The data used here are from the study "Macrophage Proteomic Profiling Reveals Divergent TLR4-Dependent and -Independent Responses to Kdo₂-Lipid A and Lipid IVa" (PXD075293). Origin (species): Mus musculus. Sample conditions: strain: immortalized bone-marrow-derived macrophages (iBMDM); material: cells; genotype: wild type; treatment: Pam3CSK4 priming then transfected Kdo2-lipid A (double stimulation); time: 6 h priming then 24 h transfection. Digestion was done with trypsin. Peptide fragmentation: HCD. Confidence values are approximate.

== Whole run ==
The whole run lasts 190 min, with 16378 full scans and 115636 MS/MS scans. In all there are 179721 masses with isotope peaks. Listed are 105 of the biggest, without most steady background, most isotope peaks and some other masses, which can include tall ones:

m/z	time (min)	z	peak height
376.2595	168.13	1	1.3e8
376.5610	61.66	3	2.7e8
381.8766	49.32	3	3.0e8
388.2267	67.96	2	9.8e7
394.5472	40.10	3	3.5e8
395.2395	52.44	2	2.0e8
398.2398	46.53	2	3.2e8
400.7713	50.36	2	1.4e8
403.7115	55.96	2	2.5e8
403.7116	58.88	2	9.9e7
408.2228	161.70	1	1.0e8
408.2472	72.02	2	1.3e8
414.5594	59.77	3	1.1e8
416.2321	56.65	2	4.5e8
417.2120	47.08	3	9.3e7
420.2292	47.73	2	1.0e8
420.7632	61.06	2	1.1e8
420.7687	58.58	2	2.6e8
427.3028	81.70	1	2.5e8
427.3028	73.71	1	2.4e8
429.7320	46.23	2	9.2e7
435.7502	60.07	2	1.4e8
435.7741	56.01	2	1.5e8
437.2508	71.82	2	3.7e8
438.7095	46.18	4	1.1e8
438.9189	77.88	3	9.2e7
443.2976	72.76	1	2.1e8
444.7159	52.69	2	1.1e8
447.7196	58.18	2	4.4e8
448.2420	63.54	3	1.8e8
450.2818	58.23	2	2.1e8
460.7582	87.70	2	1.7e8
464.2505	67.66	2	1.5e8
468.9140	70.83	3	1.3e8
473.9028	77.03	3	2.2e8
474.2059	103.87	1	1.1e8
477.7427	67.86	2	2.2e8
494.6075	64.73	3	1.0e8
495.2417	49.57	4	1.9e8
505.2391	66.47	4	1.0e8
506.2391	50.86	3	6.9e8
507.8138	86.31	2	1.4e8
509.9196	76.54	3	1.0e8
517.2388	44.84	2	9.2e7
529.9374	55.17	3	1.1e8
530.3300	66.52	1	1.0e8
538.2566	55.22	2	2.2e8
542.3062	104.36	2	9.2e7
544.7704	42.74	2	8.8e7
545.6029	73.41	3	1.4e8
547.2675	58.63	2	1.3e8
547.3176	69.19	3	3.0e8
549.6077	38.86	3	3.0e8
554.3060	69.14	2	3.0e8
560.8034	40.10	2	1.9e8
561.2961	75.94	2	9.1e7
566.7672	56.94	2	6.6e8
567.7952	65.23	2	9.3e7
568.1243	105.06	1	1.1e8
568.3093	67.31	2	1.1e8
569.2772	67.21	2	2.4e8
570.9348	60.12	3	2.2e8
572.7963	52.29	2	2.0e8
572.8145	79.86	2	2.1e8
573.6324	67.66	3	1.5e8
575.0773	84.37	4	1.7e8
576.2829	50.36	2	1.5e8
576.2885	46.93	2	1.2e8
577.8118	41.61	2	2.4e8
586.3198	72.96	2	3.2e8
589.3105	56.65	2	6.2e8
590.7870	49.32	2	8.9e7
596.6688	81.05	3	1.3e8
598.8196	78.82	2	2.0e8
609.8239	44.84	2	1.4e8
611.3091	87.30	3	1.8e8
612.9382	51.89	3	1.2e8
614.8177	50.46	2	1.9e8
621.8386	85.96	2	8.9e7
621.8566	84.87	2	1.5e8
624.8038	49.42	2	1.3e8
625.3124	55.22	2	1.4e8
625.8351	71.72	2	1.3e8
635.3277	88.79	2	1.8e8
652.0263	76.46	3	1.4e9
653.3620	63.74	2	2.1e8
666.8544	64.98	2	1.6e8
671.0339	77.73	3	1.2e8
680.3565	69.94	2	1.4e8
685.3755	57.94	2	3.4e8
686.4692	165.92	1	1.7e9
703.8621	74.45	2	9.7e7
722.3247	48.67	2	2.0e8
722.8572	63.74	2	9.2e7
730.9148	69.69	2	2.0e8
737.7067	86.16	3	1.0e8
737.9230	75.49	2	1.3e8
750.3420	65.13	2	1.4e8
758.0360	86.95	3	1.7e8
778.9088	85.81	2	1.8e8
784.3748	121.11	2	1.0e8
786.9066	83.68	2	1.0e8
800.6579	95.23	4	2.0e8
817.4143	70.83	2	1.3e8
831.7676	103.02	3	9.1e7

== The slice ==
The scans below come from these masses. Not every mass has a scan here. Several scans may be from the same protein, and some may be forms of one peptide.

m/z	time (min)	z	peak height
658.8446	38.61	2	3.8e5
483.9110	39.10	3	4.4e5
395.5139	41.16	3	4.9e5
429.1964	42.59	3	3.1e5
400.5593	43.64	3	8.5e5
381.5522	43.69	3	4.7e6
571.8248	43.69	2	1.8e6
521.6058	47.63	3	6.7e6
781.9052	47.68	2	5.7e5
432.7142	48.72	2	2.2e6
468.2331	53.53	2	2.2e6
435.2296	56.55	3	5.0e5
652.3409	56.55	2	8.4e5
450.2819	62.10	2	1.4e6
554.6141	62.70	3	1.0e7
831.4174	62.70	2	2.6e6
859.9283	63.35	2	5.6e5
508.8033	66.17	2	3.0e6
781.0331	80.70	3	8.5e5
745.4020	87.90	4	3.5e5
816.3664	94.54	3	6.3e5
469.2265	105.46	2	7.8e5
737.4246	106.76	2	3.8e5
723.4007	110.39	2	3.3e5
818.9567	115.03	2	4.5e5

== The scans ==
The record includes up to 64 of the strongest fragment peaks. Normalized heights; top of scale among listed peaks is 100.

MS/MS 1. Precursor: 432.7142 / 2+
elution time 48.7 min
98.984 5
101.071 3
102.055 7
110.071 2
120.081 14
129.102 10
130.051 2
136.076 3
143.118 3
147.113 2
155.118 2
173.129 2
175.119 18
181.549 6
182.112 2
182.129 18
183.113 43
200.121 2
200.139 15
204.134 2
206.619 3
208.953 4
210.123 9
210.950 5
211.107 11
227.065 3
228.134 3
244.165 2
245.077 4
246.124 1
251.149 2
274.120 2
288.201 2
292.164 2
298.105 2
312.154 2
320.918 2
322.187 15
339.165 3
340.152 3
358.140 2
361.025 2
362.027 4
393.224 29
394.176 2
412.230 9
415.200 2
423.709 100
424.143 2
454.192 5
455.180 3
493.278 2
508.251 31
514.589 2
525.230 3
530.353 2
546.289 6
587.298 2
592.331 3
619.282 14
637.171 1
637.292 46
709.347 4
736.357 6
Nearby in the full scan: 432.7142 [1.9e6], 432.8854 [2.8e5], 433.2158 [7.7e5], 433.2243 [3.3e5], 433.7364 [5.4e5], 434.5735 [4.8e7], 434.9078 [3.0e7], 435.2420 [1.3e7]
Match: QVEDAFR
Probability: 99%
Source protein: Fatty acid synthase (Fasn, P19096)
Identified fragments:
  175.119 y1
  322.187 y2
  393.224 y3
  508.251 y4
  637.292 y5
  736.357 y6
  228.134 b2
  619.282 y5-H2O
  210.123 b2-H2O
  211.107 b2-NH3
  339.165 b3-H2O
  340.152 b3-NH3
  454.192 b4-H2O
  455.180 b4-NH3
  525.230 b5-H2O
  101.071 a1
  200.139 a2
  423.709 prec-H2O^2
  227.065 ED-H2O internal
  245.077 ED internal
  102.055 imm E
  120.081 imm F

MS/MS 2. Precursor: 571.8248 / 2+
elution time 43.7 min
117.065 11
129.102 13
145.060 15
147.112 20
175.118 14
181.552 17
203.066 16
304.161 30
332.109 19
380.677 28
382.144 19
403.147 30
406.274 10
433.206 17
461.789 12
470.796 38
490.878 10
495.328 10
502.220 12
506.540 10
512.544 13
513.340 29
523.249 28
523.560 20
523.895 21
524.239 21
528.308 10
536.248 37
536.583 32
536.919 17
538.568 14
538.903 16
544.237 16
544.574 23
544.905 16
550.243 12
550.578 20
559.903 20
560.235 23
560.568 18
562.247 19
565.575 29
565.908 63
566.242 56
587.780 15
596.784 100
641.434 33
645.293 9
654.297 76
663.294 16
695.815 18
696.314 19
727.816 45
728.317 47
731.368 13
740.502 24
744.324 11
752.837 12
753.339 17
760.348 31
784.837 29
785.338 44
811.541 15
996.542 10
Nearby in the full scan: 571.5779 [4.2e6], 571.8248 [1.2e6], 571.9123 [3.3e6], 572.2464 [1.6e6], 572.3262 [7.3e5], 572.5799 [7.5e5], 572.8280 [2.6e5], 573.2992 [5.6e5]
Match: SDEAVKPLGVK
Probability: 99%
Source protein: Fatty acid synthase (Fasn, P19096)
Identified fragments:
  147.112 y1
  513.340 y5
  641.434 y6
  740.502 y7
  811.541 y8
  406.274 y8^2
  470.796 y9^2
  528.308 y10^2
  203.066 b2
  332.109 b3
  403.147 b4
  502.220 b5
  996.542 b10
  129.102 y1-H2O
  461.789 y9-H2O^2

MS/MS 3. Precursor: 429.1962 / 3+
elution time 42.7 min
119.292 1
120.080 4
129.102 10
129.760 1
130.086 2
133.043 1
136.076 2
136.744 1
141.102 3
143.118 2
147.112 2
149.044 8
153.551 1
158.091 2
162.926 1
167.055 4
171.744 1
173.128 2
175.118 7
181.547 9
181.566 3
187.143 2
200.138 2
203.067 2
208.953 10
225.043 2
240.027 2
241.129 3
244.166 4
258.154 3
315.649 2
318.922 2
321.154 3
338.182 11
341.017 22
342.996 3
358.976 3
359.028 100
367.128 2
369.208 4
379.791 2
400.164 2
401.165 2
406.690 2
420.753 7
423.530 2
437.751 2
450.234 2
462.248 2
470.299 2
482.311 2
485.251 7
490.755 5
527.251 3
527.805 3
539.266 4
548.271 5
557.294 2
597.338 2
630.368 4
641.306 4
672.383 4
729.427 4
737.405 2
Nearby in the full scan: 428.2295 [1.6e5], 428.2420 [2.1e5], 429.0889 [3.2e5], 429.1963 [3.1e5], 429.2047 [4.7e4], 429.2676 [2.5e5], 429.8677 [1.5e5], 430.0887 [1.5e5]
Match: TRPDGNC(+57.02)FYR
Probability: 99%
Source protein: Ubiquitin thioesterase OTUB1 (Otub1, Q7TQI3)
Identified fragments:
  175.118 y1
  338.182 y2
  485.251 y3
  258.154 b2
  527.251 b5
  641.306 b6
  321.154 b6^2
  401.165 b7^2
  158.091 y1-NH3
  400.164 y6-NH3^2
  241.129 b2-NH3
  120.080 imm F
  133.043 imm C(cam)
  136.076 imm Y

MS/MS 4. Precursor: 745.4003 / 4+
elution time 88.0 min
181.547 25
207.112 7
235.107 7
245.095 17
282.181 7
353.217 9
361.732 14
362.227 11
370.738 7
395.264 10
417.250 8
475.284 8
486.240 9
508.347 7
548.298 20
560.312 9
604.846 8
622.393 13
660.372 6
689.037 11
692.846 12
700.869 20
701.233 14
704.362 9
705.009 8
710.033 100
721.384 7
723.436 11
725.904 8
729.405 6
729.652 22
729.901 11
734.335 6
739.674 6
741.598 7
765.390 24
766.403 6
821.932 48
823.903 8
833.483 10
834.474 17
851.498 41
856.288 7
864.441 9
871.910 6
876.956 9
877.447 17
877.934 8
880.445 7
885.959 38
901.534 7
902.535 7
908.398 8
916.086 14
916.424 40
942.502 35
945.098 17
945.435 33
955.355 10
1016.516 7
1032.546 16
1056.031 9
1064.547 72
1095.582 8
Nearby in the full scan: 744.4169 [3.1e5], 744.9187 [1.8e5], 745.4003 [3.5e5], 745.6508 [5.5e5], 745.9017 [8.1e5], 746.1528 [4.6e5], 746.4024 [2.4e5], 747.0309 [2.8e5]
Match: IPALLNTQPM(+15.99)LQLEYTATDRHPQALK
Probability: 90%
Source protein: Fatty acid synthase (Fasn, P19096)
Identified fragments:
  700.869 y12^2
  765.390 y13^2
  821.932 y14^2
  885.959 y15^2
  942.502 y16^2
  1064.547 y18^2
  710.033 y18^3
  282.181 b3
  395.264 b4
  508.347 b5
  622.393 b6
  723.436 b7
  851.498 b8
  1095.582 b10
  876.956 y15-H2O^2
  877.447 y15-NH3^2
  1032.546 y18-CH4SO^2
  1056.031 y18-NH3^2
  833.483 b8-H2O
  834.474 b8-NH3
  245.095 PM(+15.99) internal
  486.240 QPM(+15.99)L internal

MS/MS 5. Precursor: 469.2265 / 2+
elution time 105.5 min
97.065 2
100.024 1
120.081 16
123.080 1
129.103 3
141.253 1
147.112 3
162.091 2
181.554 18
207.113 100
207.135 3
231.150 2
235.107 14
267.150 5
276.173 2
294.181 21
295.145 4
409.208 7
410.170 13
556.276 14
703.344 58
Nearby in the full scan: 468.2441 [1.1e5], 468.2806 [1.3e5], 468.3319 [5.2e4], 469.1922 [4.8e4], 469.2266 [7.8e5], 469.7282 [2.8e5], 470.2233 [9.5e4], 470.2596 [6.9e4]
Match: SFFFDFK
Probability: 99%
Source protein: Fatty acid synthase (Fasn, P19096)
Identified fragments:
  147.112 y1
  294.181 y2
  409.208 y3
  556.276 y4
  703.344 y5
  235.107 b2
  129.103 y1-H2O
  276.173 y2-H2O
  207.113 a2
  267.150 FF-CO internal
  295.145 FF internal
  410.170 FFD internal
  120.081 imm F

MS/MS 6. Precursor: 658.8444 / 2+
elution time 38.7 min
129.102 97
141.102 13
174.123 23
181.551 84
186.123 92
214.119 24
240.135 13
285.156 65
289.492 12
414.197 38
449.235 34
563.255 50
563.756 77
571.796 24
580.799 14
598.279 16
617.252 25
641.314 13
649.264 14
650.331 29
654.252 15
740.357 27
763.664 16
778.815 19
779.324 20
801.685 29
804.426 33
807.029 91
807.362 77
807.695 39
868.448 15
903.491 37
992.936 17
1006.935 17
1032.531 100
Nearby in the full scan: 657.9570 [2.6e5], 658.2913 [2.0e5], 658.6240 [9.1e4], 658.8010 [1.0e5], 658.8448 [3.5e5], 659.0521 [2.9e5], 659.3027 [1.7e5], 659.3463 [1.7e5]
Match: (+57.02)-VQEVQQVSTNK
Probability: 90%
Source protein: Fatty acid synthase (Fasn, P19096)
Identified fragments:
  449.235 y4
  804.426 y7
  903.491 y8
  1032.531 y9
  580.799 y10^2
  285.156 b2
  414.197 b3
  868.448 b7
  571.796 y10-H2O^2
  129.102 a1
  650.331 prec-NH3^2

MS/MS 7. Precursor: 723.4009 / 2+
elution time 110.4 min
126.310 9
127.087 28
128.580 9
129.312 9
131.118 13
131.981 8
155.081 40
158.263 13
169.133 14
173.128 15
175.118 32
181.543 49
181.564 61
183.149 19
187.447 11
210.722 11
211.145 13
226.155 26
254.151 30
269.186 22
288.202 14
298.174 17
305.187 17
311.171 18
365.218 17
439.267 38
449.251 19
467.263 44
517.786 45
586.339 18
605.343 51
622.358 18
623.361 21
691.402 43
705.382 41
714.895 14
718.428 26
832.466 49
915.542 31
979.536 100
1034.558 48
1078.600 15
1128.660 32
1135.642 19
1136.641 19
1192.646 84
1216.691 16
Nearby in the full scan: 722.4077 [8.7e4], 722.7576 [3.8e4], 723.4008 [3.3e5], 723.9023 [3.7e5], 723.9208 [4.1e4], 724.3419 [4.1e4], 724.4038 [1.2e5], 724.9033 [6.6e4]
Match: GPVGGVFNLAM(+15.99)VLR
Probability: 99%
Source protein: Fatty acid synthase (Fasn, P19096)
Identified fragments:
  175.118 y1
  288.202 y2
  605.343 y5
  718.428 y6
  832.466 y7
  979.536 y8
  1078.600 y9
  1192.646 y11
  155.081 b2
  254.151 b3
  311.171 b4
  467.263 b6
  915.542 y8-CH4SO
  449.251 b6-H2O
  127.087 a2
  226.155 a3
  439.267 a6
  691.402 prec-CH4SO^2

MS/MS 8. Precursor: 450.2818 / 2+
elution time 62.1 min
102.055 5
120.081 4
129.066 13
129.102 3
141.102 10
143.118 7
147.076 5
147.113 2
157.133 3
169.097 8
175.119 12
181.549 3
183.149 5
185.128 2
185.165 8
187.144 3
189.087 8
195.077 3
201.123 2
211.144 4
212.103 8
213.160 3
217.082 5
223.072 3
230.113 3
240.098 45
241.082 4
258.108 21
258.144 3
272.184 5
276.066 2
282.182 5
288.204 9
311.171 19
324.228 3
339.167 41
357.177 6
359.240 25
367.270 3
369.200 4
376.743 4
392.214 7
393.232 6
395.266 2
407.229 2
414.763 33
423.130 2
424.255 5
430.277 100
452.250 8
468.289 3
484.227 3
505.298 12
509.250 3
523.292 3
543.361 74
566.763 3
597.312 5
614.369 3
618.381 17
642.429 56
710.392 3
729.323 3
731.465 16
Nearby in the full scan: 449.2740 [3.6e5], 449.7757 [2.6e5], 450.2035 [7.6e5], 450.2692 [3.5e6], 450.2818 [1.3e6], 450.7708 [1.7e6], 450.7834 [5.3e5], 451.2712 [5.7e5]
Match: APLLIGSTK
Probability: 99%
Source protein: Fatty acid synthase (Fasn, P19096)
Identified fragments:
  147.113 y1
  392.214 y4
  505.298 y5
  618.381 y6
  731.465 y7
  414.763 y8^2
  169.097 b2
  282.182 b3
  395.266 b4
  129.102 y1-H2O
  141.102 a2
  367.270 a4

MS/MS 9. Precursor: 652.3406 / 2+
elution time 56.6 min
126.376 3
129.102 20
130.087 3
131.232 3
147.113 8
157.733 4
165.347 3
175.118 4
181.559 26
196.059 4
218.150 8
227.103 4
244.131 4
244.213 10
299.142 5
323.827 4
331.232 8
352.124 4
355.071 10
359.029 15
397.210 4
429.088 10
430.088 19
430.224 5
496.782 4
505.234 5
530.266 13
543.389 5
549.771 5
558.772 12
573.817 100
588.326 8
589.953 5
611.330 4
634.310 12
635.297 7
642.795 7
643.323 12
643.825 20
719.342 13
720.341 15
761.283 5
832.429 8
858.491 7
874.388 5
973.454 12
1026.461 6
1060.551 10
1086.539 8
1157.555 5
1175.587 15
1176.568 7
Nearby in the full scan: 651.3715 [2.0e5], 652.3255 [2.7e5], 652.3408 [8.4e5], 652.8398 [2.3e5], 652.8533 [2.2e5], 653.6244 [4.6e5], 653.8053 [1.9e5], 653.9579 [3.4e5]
Match: KDSDEADLVLAK
Probability: 99%
Source protein: Chromobox protein homolog 3 (Cbx3, P23198)
Identified fragments:
  147.113 y1
  218.150 y2
  331.232 y3
  543.389 y5
  858.491 y8
  1060.551 y10
  1175.587 y11
  244.131 b2
  761.283 b7
  874.388 b8
  973.454 b9
  1086.539 b10
  1157.555 b11
  129.102 y1-H2O
  130.087 y1-NH3
  227.103 b2-NH3
  643.323 prec-H2O^2
  643.825 prec-NH3^2

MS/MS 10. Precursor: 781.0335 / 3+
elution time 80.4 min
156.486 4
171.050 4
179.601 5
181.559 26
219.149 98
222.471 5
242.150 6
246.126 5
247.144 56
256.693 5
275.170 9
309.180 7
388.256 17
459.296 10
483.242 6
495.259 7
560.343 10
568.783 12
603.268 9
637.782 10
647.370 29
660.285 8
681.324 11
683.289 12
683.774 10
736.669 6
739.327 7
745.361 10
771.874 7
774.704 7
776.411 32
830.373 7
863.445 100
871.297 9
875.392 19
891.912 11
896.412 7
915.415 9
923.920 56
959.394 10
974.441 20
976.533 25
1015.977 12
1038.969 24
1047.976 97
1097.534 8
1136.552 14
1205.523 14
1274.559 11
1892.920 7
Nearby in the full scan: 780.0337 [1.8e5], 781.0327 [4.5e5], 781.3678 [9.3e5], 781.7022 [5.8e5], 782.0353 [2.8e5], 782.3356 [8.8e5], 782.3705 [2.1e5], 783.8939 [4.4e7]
Match: FVFTPHM(+15.99)EAEC(+57.02)LSESTALQK
Probability: 99%
Source protein: Fatty acid synthase (Fasn, P19096)
Identified fragments:
  275.170 y2
  388.256 y3
  459.296 y4
  560.343 y5
  647.370 y6
  776.411 y7
  863.445 y8
  976.533 y9
  1136.552 y10
  568.783 y10^2
  875.392 y15^2
  923.920 y16^2
  974.441 y17^2
  1047.976 y18^2
  247.144 b2
  495.259 b4
  1205.523 b10
  603.268 b10^2
  683.289 b11^2
  891.912 y16-CH4SO^2
  915.415 y16-NH3^2
  1015.977 y18-CH4SO^2
  1038.969 y18-H2O^2
  219.149 a2
  242.150 LQ internal

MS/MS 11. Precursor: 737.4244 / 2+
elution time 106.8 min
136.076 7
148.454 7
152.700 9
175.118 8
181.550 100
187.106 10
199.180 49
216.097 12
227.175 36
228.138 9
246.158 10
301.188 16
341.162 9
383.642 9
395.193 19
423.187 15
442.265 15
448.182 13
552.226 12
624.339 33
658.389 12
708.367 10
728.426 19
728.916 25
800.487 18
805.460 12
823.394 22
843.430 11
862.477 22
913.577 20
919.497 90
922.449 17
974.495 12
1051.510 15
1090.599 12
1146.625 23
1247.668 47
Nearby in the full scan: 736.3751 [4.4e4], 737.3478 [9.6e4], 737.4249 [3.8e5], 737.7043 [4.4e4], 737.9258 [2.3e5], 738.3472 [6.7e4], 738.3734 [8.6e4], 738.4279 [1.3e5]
Match: IITGGLGGFGLELAR
Probability: 99%
Source protein: Fatty acid synthase (Fasn, P19096)
Identified fragments:
  175.118 y1
  246.158 y2
  658.389 y6
  805.460 y7
  862.477 y8
  919.497 y9
  1146.625 y12
  1247.668 y13
  624.339 y13^2
  227.175 b2
  442.265 b5
  199.180 a2
  728.426 prec-H2O^2
  728.916 prec-NH3^2
  216.097 TGG internal

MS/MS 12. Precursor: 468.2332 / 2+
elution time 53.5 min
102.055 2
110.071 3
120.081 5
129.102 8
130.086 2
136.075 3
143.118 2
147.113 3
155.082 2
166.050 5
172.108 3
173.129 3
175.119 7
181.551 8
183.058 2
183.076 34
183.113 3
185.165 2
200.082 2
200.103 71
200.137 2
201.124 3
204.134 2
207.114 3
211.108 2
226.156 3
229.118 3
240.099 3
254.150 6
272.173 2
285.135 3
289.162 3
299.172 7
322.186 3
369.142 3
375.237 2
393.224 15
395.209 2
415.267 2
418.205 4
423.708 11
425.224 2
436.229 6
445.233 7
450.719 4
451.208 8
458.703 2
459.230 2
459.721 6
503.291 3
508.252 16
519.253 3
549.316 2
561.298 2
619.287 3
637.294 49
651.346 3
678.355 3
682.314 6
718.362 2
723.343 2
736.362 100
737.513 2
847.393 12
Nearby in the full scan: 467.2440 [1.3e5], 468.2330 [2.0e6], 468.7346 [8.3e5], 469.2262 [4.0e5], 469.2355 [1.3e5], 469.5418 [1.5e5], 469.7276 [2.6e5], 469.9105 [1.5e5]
Relative to scan 1, this peptide measures about 71.04 Da heavier. The peaks in common include scan 1's y1, y2, y3, y4, y5 and y6. Shifted by that mass: that scan's b2 to 299.172 (b3 here).
Match: AQVEDAFR
Probability: 99%
Source protein: Fatty acid synthase (Fasn, P19096)
Identified fragments:
  175.119 y1
  322.186 y2
  393.224 y3
  508.252 y4
  637.294 y5
  736.362 y6
  200.103 b2
  299.172 b3
  619.287 y5-H2O
  847.393 y7-NH3
  423.708 y7-H2O^2
  183.076 b2-NH3
  172.108 a2
  459.230 prec-H2O^2
  459.721 prec-NH3^2
  201.124 VE-CO internal
  211.108 VE-H2O internal
  229.118 VE internal
  102.055 imm E
  120.081 imm F

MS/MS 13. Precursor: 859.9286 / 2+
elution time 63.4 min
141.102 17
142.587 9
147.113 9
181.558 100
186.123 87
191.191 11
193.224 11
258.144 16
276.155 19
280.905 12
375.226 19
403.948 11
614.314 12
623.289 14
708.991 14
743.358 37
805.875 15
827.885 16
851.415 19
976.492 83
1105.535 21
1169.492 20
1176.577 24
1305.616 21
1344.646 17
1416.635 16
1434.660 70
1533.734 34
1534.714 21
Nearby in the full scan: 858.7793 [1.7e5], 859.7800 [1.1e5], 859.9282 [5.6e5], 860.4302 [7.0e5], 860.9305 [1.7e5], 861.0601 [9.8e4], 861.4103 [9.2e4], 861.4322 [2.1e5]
Match: (+57.02)-KVEEAEPEEFVVEK
Probability: 65%
Runners-up: K(+57.02)VEEAEPEEFVVEK 25%
The peaks do not settle the modification site.
Source protein: Chromobox protein homolog 3 (Cbx3, P23198)
Identified fragments for the first candidate:
  147.113 y1
  276.155 y2
  375.226 y3
  976.492 y8
  1105.535 y9
  1176.577 y10
  1305.616 y11
  1434.660 y12
  1533.734 y13
  186.123 b1
  614.314 b5
  743.358 b6
  623.289 b10^2
  1344.646 b11
  258.144 y2-H2O
  1416.635 y12-H2O
  851.415 prec-NH3^2

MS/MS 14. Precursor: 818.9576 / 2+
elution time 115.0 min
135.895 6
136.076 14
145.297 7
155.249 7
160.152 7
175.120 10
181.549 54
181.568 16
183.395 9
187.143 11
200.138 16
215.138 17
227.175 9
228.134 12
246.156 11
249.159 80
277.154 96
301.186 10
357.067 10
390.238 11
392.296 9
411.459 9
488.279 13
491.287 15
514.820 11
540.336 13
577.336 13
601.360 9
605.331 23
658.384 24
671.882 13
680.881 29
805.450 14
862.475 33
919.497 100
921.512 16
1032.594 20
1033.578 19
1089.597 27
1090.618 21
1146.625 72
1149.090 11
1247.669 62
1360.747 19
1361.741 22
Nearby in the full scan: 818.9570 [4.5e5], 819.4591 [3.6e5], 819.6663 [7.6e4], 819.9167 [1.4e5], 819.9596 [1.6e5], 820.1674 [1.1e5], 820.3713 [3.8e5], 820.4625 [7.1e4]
Relative to scan 11, this peptide measures about 163.07 Da heavier. Recurring here: that scan's y1, y2, y6, y7, y8, y9, y12 and y13. Moved by the same mass: scan 11's b2 to 390.238 (b3 here), b5 to 605.331 (b6 here).
Match: YIITGGLGGFGLELAR
Probability: 99%
Source protein: Fatty acid synthase (Fasn, P19096)
Identified fragments:
  175.120 y1
  246.156 y2
  488.279 y4
  601.360 y5
  658.384 y6
  805.450 y7
  862.475 y8
  919.497 y9
  1032.594 y10
  1089.597 y11
  1146.625 y12
  1247.669 y13
  1360.747 y14
  680.881 y14^2
  277.154 b2
  390.238 b3
  491.287 b4
  605.331 b6
  671.882 y14-H2O^2
  249.159 a2
  577.336 a6
  187.143 IT-CO internal
  215.138 IT internal
  227.175 II internal
  228.134 GGL internal
  136.076 imm Y
  1361.741 y14 isotope

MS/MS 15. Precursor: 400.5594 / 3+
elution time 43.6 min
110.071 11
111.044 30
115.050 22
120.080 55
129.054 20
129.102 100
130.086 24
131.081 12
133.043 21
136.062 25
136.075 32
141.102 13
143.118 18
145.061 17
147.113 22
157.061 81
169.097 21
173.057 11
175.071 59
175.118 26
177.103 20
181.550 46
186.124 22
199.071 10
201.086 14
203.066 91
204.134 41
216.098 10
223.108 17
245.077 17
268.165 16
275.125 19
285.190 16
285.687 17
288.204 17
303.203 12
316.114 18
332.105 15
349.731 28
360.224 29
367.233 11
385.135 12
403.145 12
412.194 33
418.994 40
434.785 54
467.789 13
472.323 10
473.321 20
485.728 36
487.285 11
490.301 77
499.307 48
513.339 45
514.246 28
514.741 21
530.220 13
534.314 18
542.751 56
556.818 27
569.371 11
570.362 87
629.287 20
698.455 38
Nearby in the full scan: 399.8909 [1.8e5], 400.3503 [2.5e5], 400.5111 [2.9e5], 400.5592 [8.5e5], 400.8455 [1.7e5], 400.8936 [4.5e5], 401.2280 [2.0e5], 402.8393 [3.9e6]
Match: unknown

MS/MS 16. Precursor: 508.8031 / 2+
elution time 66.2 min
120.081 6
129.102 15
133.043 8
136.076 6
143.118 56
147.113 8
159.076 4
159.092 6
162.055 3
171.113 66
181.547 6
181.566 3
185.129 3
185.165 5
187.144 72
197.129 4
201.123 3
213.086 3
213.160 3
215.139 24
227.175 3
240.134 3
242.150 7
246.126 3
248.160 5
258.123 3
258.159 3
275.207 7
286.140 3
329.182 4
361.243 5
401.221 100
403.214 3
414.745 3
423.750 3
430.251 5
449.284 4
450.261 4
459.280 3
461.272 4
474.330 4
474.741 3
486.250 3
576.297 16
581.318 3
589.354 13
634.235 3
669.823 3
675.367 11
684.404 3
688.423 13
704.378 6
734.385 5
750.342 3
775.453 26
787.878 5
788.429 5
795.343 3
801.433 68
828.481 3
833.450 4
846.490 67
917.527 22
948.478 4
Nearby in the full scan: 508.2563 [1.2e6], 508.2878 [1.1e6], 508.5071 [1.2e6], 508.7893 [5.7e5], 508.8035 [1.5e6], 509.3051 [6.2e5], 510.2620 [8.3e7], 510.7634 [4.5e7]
Match: VAASVDLITK
Probability: 99%
Source protein: Fatty acid synthase (Fasn, P19096)
Identified fragments:
  147.113 y1
  248.160 y2
  361.243 y3
  474.330 y4
  589.354 y5
  688.423 y6
  775.453 y7
  846.490 y8
  423.750 y8^2
  917.527 y9
  171.113 b2
  242.150 b3
  329.182 b4
  129.102 y1-H2O
  828.481 y8-H2O
  414.745 y8-H2O^2
  450.261 y9-H2O^2
  143.118 a2
Likely also present: VAWVSHDSTVC(+57.02)LVDADKK, 4+, precursor 508.26. Ions: y2 275.207, y4 461.272, y5 576.297, y6 675.367, y8 948.478

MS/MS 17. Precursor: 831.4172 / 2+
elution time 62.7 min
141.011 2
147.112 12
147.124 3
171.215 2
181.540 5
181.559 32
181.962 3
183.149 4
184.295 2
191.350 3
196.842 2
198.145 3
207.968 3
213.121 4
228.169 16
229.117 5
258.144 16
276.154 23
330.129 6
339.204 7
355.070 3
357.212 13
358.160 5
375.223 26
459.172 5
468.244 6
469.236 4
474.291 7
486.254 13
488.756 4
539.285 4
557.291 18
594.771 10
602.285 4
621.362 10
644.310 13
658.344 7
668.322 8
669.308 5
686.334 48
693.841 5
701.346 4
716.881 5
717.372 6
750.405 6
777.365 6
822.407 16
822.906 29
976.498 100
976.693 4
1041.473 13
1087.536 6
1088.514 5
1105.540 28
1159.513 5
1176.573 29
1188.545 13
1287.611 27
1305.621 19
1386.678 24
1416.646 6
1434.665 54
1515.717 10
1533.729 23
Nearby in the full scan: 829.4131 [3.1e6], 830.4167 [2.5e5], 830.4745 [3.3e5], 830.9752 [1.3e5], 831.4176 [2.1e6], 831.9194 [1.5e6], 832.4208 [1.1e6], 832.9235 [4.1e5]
Match: KVEEAEPEEFVVEK
Probability: 99%
Source protein: Chromobox protein homolog 3 (Cbx3, P23198)
Identified fragments:
  147.112 y1
  276.154 y2
  375.223 y3
  474.291 y4
  621.362 y5
  750.405 y6
  976.498 y8
  488.756 y8^2
  1105.540 y9
  1176.573 y10
  1305.621 y11
  1434.665 y12
  1533.729 y13
  228.169 b2
  357.212 b3
  486.254 b4
  557.291 b5
  686.334 b6
  1041.473 b9
  1188.545 b10
  594.771 b10^2
  1287.611 b11
  644.310 b11^2
  1386.678 b12
  693.841 b12^2
  1515.717 b13
  258.144 y2-H2O
  1087.536 y9-H2O
  1088.514 y9-NH3
  1416.646 y12-H2O
  339.204 b3-H2O
  468.244 b4-H2O
  539.285 b5-H2O
  668.322 b6-H2O
  669.308 b6-NH3
  658.344 a6
  822.407 prec-H2O^2
  822.906 prec-NH3^2
  229.117 VE internal
  330.129 EEA internal
  358.160 VEE internal
  459.172 EEAE internal
  602.285 PEEFV internal
  701.346 PEEFVV internal

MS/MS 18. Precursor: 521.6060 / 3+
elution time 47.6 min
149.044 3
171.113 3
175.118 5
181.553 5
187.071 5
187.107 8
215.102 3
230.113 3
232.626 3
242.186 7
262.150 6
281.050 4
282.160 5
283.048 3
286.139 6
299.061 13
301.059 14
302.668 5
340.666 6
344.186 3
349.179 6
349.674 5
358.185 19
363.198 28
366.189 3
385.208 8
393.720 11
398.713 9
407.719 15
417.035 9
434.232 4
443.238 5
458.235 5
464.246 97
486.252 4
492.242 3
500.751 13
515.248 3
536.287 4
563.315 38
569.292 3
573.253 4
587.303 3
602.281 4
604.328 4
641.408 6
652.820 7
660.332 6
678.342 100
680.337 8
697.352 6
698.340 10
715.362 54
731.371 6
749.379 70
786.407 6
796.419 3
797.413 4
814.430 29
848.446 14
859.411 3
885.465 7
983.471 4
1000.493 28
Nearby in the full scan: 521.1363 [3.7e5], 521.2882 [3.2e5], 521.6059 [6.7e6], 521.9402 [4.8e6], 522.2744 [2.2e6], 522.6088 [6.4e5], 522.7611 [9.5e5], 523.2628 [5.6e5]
Match: LKEDTQVADVTTSR
Probability: 99%
Source protein: Fatty acid synthase (Fasn, P19096)
Identified fragments:
  175.118 y1
  262.150 y2
  363.198 y3
  464.246 y4
  232.626 y4^2
  563.315 y5
  282.160 y5^2
  678.342 y6
  749.379 y7
  848.446 y8
  242.186 b2
  486.252 b4
  587.303 b5
  715.362 b6
  358.185 b6^2
  814.430 b7
  407.719 b7^2
  885.465 b8
  443.238 b8^2
  1000.493 b9
  500.751 b9^2
  660.332 y6-H2O
  731.371 y7-H2O
  366.189 y7-H2O^2
  569.292 b5-H2O
  697.352 b6-H2O
  698.340 b6-NH3
  349.179 b6-H2O^2
  349.674 b6-NH3^2
  796.419 b7-H2O
  398.713 b7-H2O^2
  434.232 b8-H2O^2
  983.471 b9-NH3
  492.242 b9-NH3^2
  171.113 VA internal
  187.071 AD internal
  187.107 DV-CO internal
  215.102 DV internal
  230.113 TQ internal
  286.139 VAD internal
  385.208 VADV internal

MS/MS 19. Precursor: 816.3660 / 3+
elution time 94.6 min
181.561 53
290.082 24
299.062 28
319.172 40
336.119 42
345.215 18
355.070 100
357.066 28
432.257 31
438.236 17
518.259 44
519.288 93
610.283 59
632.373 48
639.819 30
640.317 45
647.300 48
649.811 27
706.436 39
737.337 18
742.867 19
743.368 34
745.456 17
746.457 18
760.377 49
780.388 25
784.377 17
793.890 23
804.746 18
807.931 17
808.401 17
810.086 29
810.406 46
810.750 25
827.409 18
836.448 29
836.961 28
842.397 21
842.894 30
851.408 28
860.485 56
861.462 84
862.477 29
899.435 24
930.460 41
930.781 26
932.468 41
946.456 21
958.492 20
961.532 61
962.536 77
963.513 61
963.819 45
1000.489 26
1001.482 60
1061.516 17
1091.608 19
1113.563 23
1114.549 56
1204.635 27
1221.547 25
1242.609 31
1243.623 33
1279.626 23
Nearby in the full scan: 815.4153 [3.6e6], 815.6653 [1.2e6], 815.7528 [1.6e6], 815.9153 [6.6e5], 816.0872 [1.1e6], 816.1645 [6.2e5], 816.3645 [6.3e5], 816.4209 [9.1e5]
Match: GYDYGPQFQGIC(+57.02)EATLEGEQGK
Probability: 90%
Source protein: Fatty acid synthase (Fasn, P19096)
Identified fragments:
  518.259 y5
  647.300 y6
  760.377 y7
  932.468 y9
  1061.516 y10
  1221.547 y11
  946.456 y17^2
  336.119 b3
  743.368 y7-NH3

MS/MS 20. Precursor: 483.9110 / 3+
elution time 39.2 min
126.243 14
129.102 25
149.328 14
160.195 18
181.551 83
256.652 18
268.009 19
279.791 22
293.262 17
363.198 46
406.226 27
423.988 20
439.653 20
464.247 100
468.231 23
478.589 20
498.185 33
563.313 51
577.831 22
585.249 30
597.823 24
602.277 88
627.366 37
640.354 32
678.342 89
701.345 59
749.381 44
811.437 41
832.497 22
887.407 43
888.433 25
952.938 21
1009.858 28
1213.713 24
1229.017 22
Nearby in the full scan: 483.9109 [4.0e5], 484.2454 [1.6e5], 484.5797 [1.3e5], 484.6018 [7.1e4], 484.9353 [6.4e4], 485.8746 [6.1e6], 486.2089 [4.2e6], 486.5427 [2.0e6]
Against scan 18, the neutral mass is about 113.09 Da lighter. The peaks in common include scan 18's y3, y4, y5, y6 and y7. Shifted by that mass: that scan's b6 to 602.277 (b5 here), b7 to 701.345 (b6 here), b9 to 887.407 (b8 here).
Match: KEDTQVADVTTSR
Probability: 99%
Source protein: Fatty acid synthase (Fasn, P19096)
Identified fragments:
  363.198 y3
  464.247 y4
  563.313 y5
  678.342 y6
  749.381 y7
  602.277 b5
  701.345 b6
  887.407 b8
  585.249 b5-NH3

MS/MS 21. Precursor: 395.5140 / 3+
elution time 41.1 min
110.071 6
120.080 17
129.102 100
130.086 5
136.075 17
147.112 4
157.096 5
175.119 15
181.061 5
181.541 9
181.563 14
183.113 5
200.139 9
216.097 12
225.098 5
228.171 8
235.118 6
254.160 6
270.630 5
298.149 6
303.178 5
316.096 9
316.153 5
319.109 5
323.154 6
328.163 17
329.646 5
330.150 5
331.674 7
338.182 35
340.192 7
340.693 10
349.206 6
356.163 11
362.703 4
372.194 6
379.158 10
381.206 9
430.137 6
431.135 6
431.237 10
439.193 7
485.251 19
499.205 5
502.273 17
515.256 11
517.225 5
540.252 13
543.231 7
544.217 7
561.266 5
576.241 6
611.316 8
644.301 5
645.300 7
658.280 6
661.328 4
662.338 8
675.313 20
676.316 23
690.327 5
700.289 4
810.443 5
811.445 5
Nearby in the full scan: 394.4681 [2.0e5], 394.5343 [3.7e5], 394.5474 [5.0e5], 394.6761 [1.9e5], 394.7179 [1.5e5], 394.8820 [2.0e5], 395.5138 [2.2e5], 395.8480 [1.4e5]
Relative to scan 3, this peptide measures about 101.05 Da lighter. Recurring here: scan 3's y1, y2 and y3. Moved by the same mass, divided by the ion's charge: that scan's b6 to 540.252 (b5 here), b6^2 to 270.630 (b5^2 here).
Match: RPDGNC(+57.02)FYR
Probability: 98%
Source protein: Ubiquitin thioesterase OTUB1 (Otub1, Q7TQI3)
Identified fragments:
  175.119 y1
  338.182 y2
  485.251 y3
  254.160 b2
  540.252 b5
  270.630 b5^2
  700.289 b6
  120.080 imm F
  136.075 imm Y

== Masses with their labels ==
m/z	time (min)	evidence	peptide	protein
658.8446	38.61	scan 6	(+57.02)-VQEVQQVSTNK	Fasn
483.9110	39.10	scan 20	KEDTQVADVTTSR	Fasn
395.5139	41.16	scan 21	RPDGNC(+57.02)FYR	Otub1
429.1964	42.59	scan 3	TRPDGNC(+57.02)FYR	Otub1
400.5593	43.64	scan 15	unassigned	-
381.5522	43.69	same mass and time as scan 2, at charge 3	SDEAVKPLGVK	Fasn
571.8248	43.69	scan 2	SDEAVKPLGVK	Fasn
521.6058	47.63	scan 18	LKEDTQVADVTTSR	Fasn
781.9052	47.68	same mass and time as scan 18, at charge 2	LKEDTQVADVTTSR	Fasn
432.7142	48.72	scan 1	QVEDAFR	Fasn
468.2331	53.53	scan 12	AQVEDAFR	Fasn
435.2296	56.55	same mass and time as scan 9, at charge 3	KDSDEADLVLAK	Cbx3
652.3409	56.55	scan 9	KDSDEADLVLAK	Cbx3
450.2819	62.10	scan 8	APLLIGSTK	Fasn
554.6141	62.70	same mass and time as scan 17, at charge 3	KVEEAEPEEFVVEK	Cbx3
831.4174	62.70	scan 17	KVEEAEPEEFVVEK	Cbx3
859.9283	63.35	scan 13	(+57.02)-KVEEAEPEEFVVEK (site uncertain)	Cbx3
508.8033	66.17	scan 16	VAASVDLITK	Fasn
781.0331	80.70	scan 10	FVFTPHM(+15.99)EAEC(+57.02)LSESTALQK	Fasn
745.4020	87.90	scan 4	IPALLNTQPM(+15.99)LQLEYTATDRHPQALK	Fasn
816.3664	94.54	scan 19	GYDYGPQFQGIC(+57.02)EATLEGEQGK	Fasn
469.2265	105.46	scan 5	SFFFDFK	Fasn
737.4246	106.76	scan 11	IITGGLGGFGLELAR	Fasn
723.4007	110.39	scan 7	GPVGGVFNLAM(+15.99)VLR	Fasn
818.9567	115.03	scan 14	YIITGGLGGFGLELAR	Fasn

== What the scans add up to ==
- Scans 1, 2, 4, 5, 6, 7, 8, 10, 11, 12, 14, 16, 18, 19 and 20: 15 peptides of Fatty acid synthase (Fasn, P19096). These scans cover residues 145-151, 318-326, 479-489, 523-533, 999-1020, 1070-1083, 1118-1137, 1251-1276, 1827-1834, 1880-1895, 1956-1969 and 2390-2399 of its 2504 residues.
- Scans 3 and 21: 2 peptides of Ubiquitin thioesterase OTUB1 (Otub1, Q7TQI3). These scans cover residues 85-94 of its 271 residues.
- Scans 9, 13 and 17: 2 peptides of Chromobox protein homolog 3 (Cbx3, P23198). These scans cover residues 21-34 and 143-154 of its 183 residues.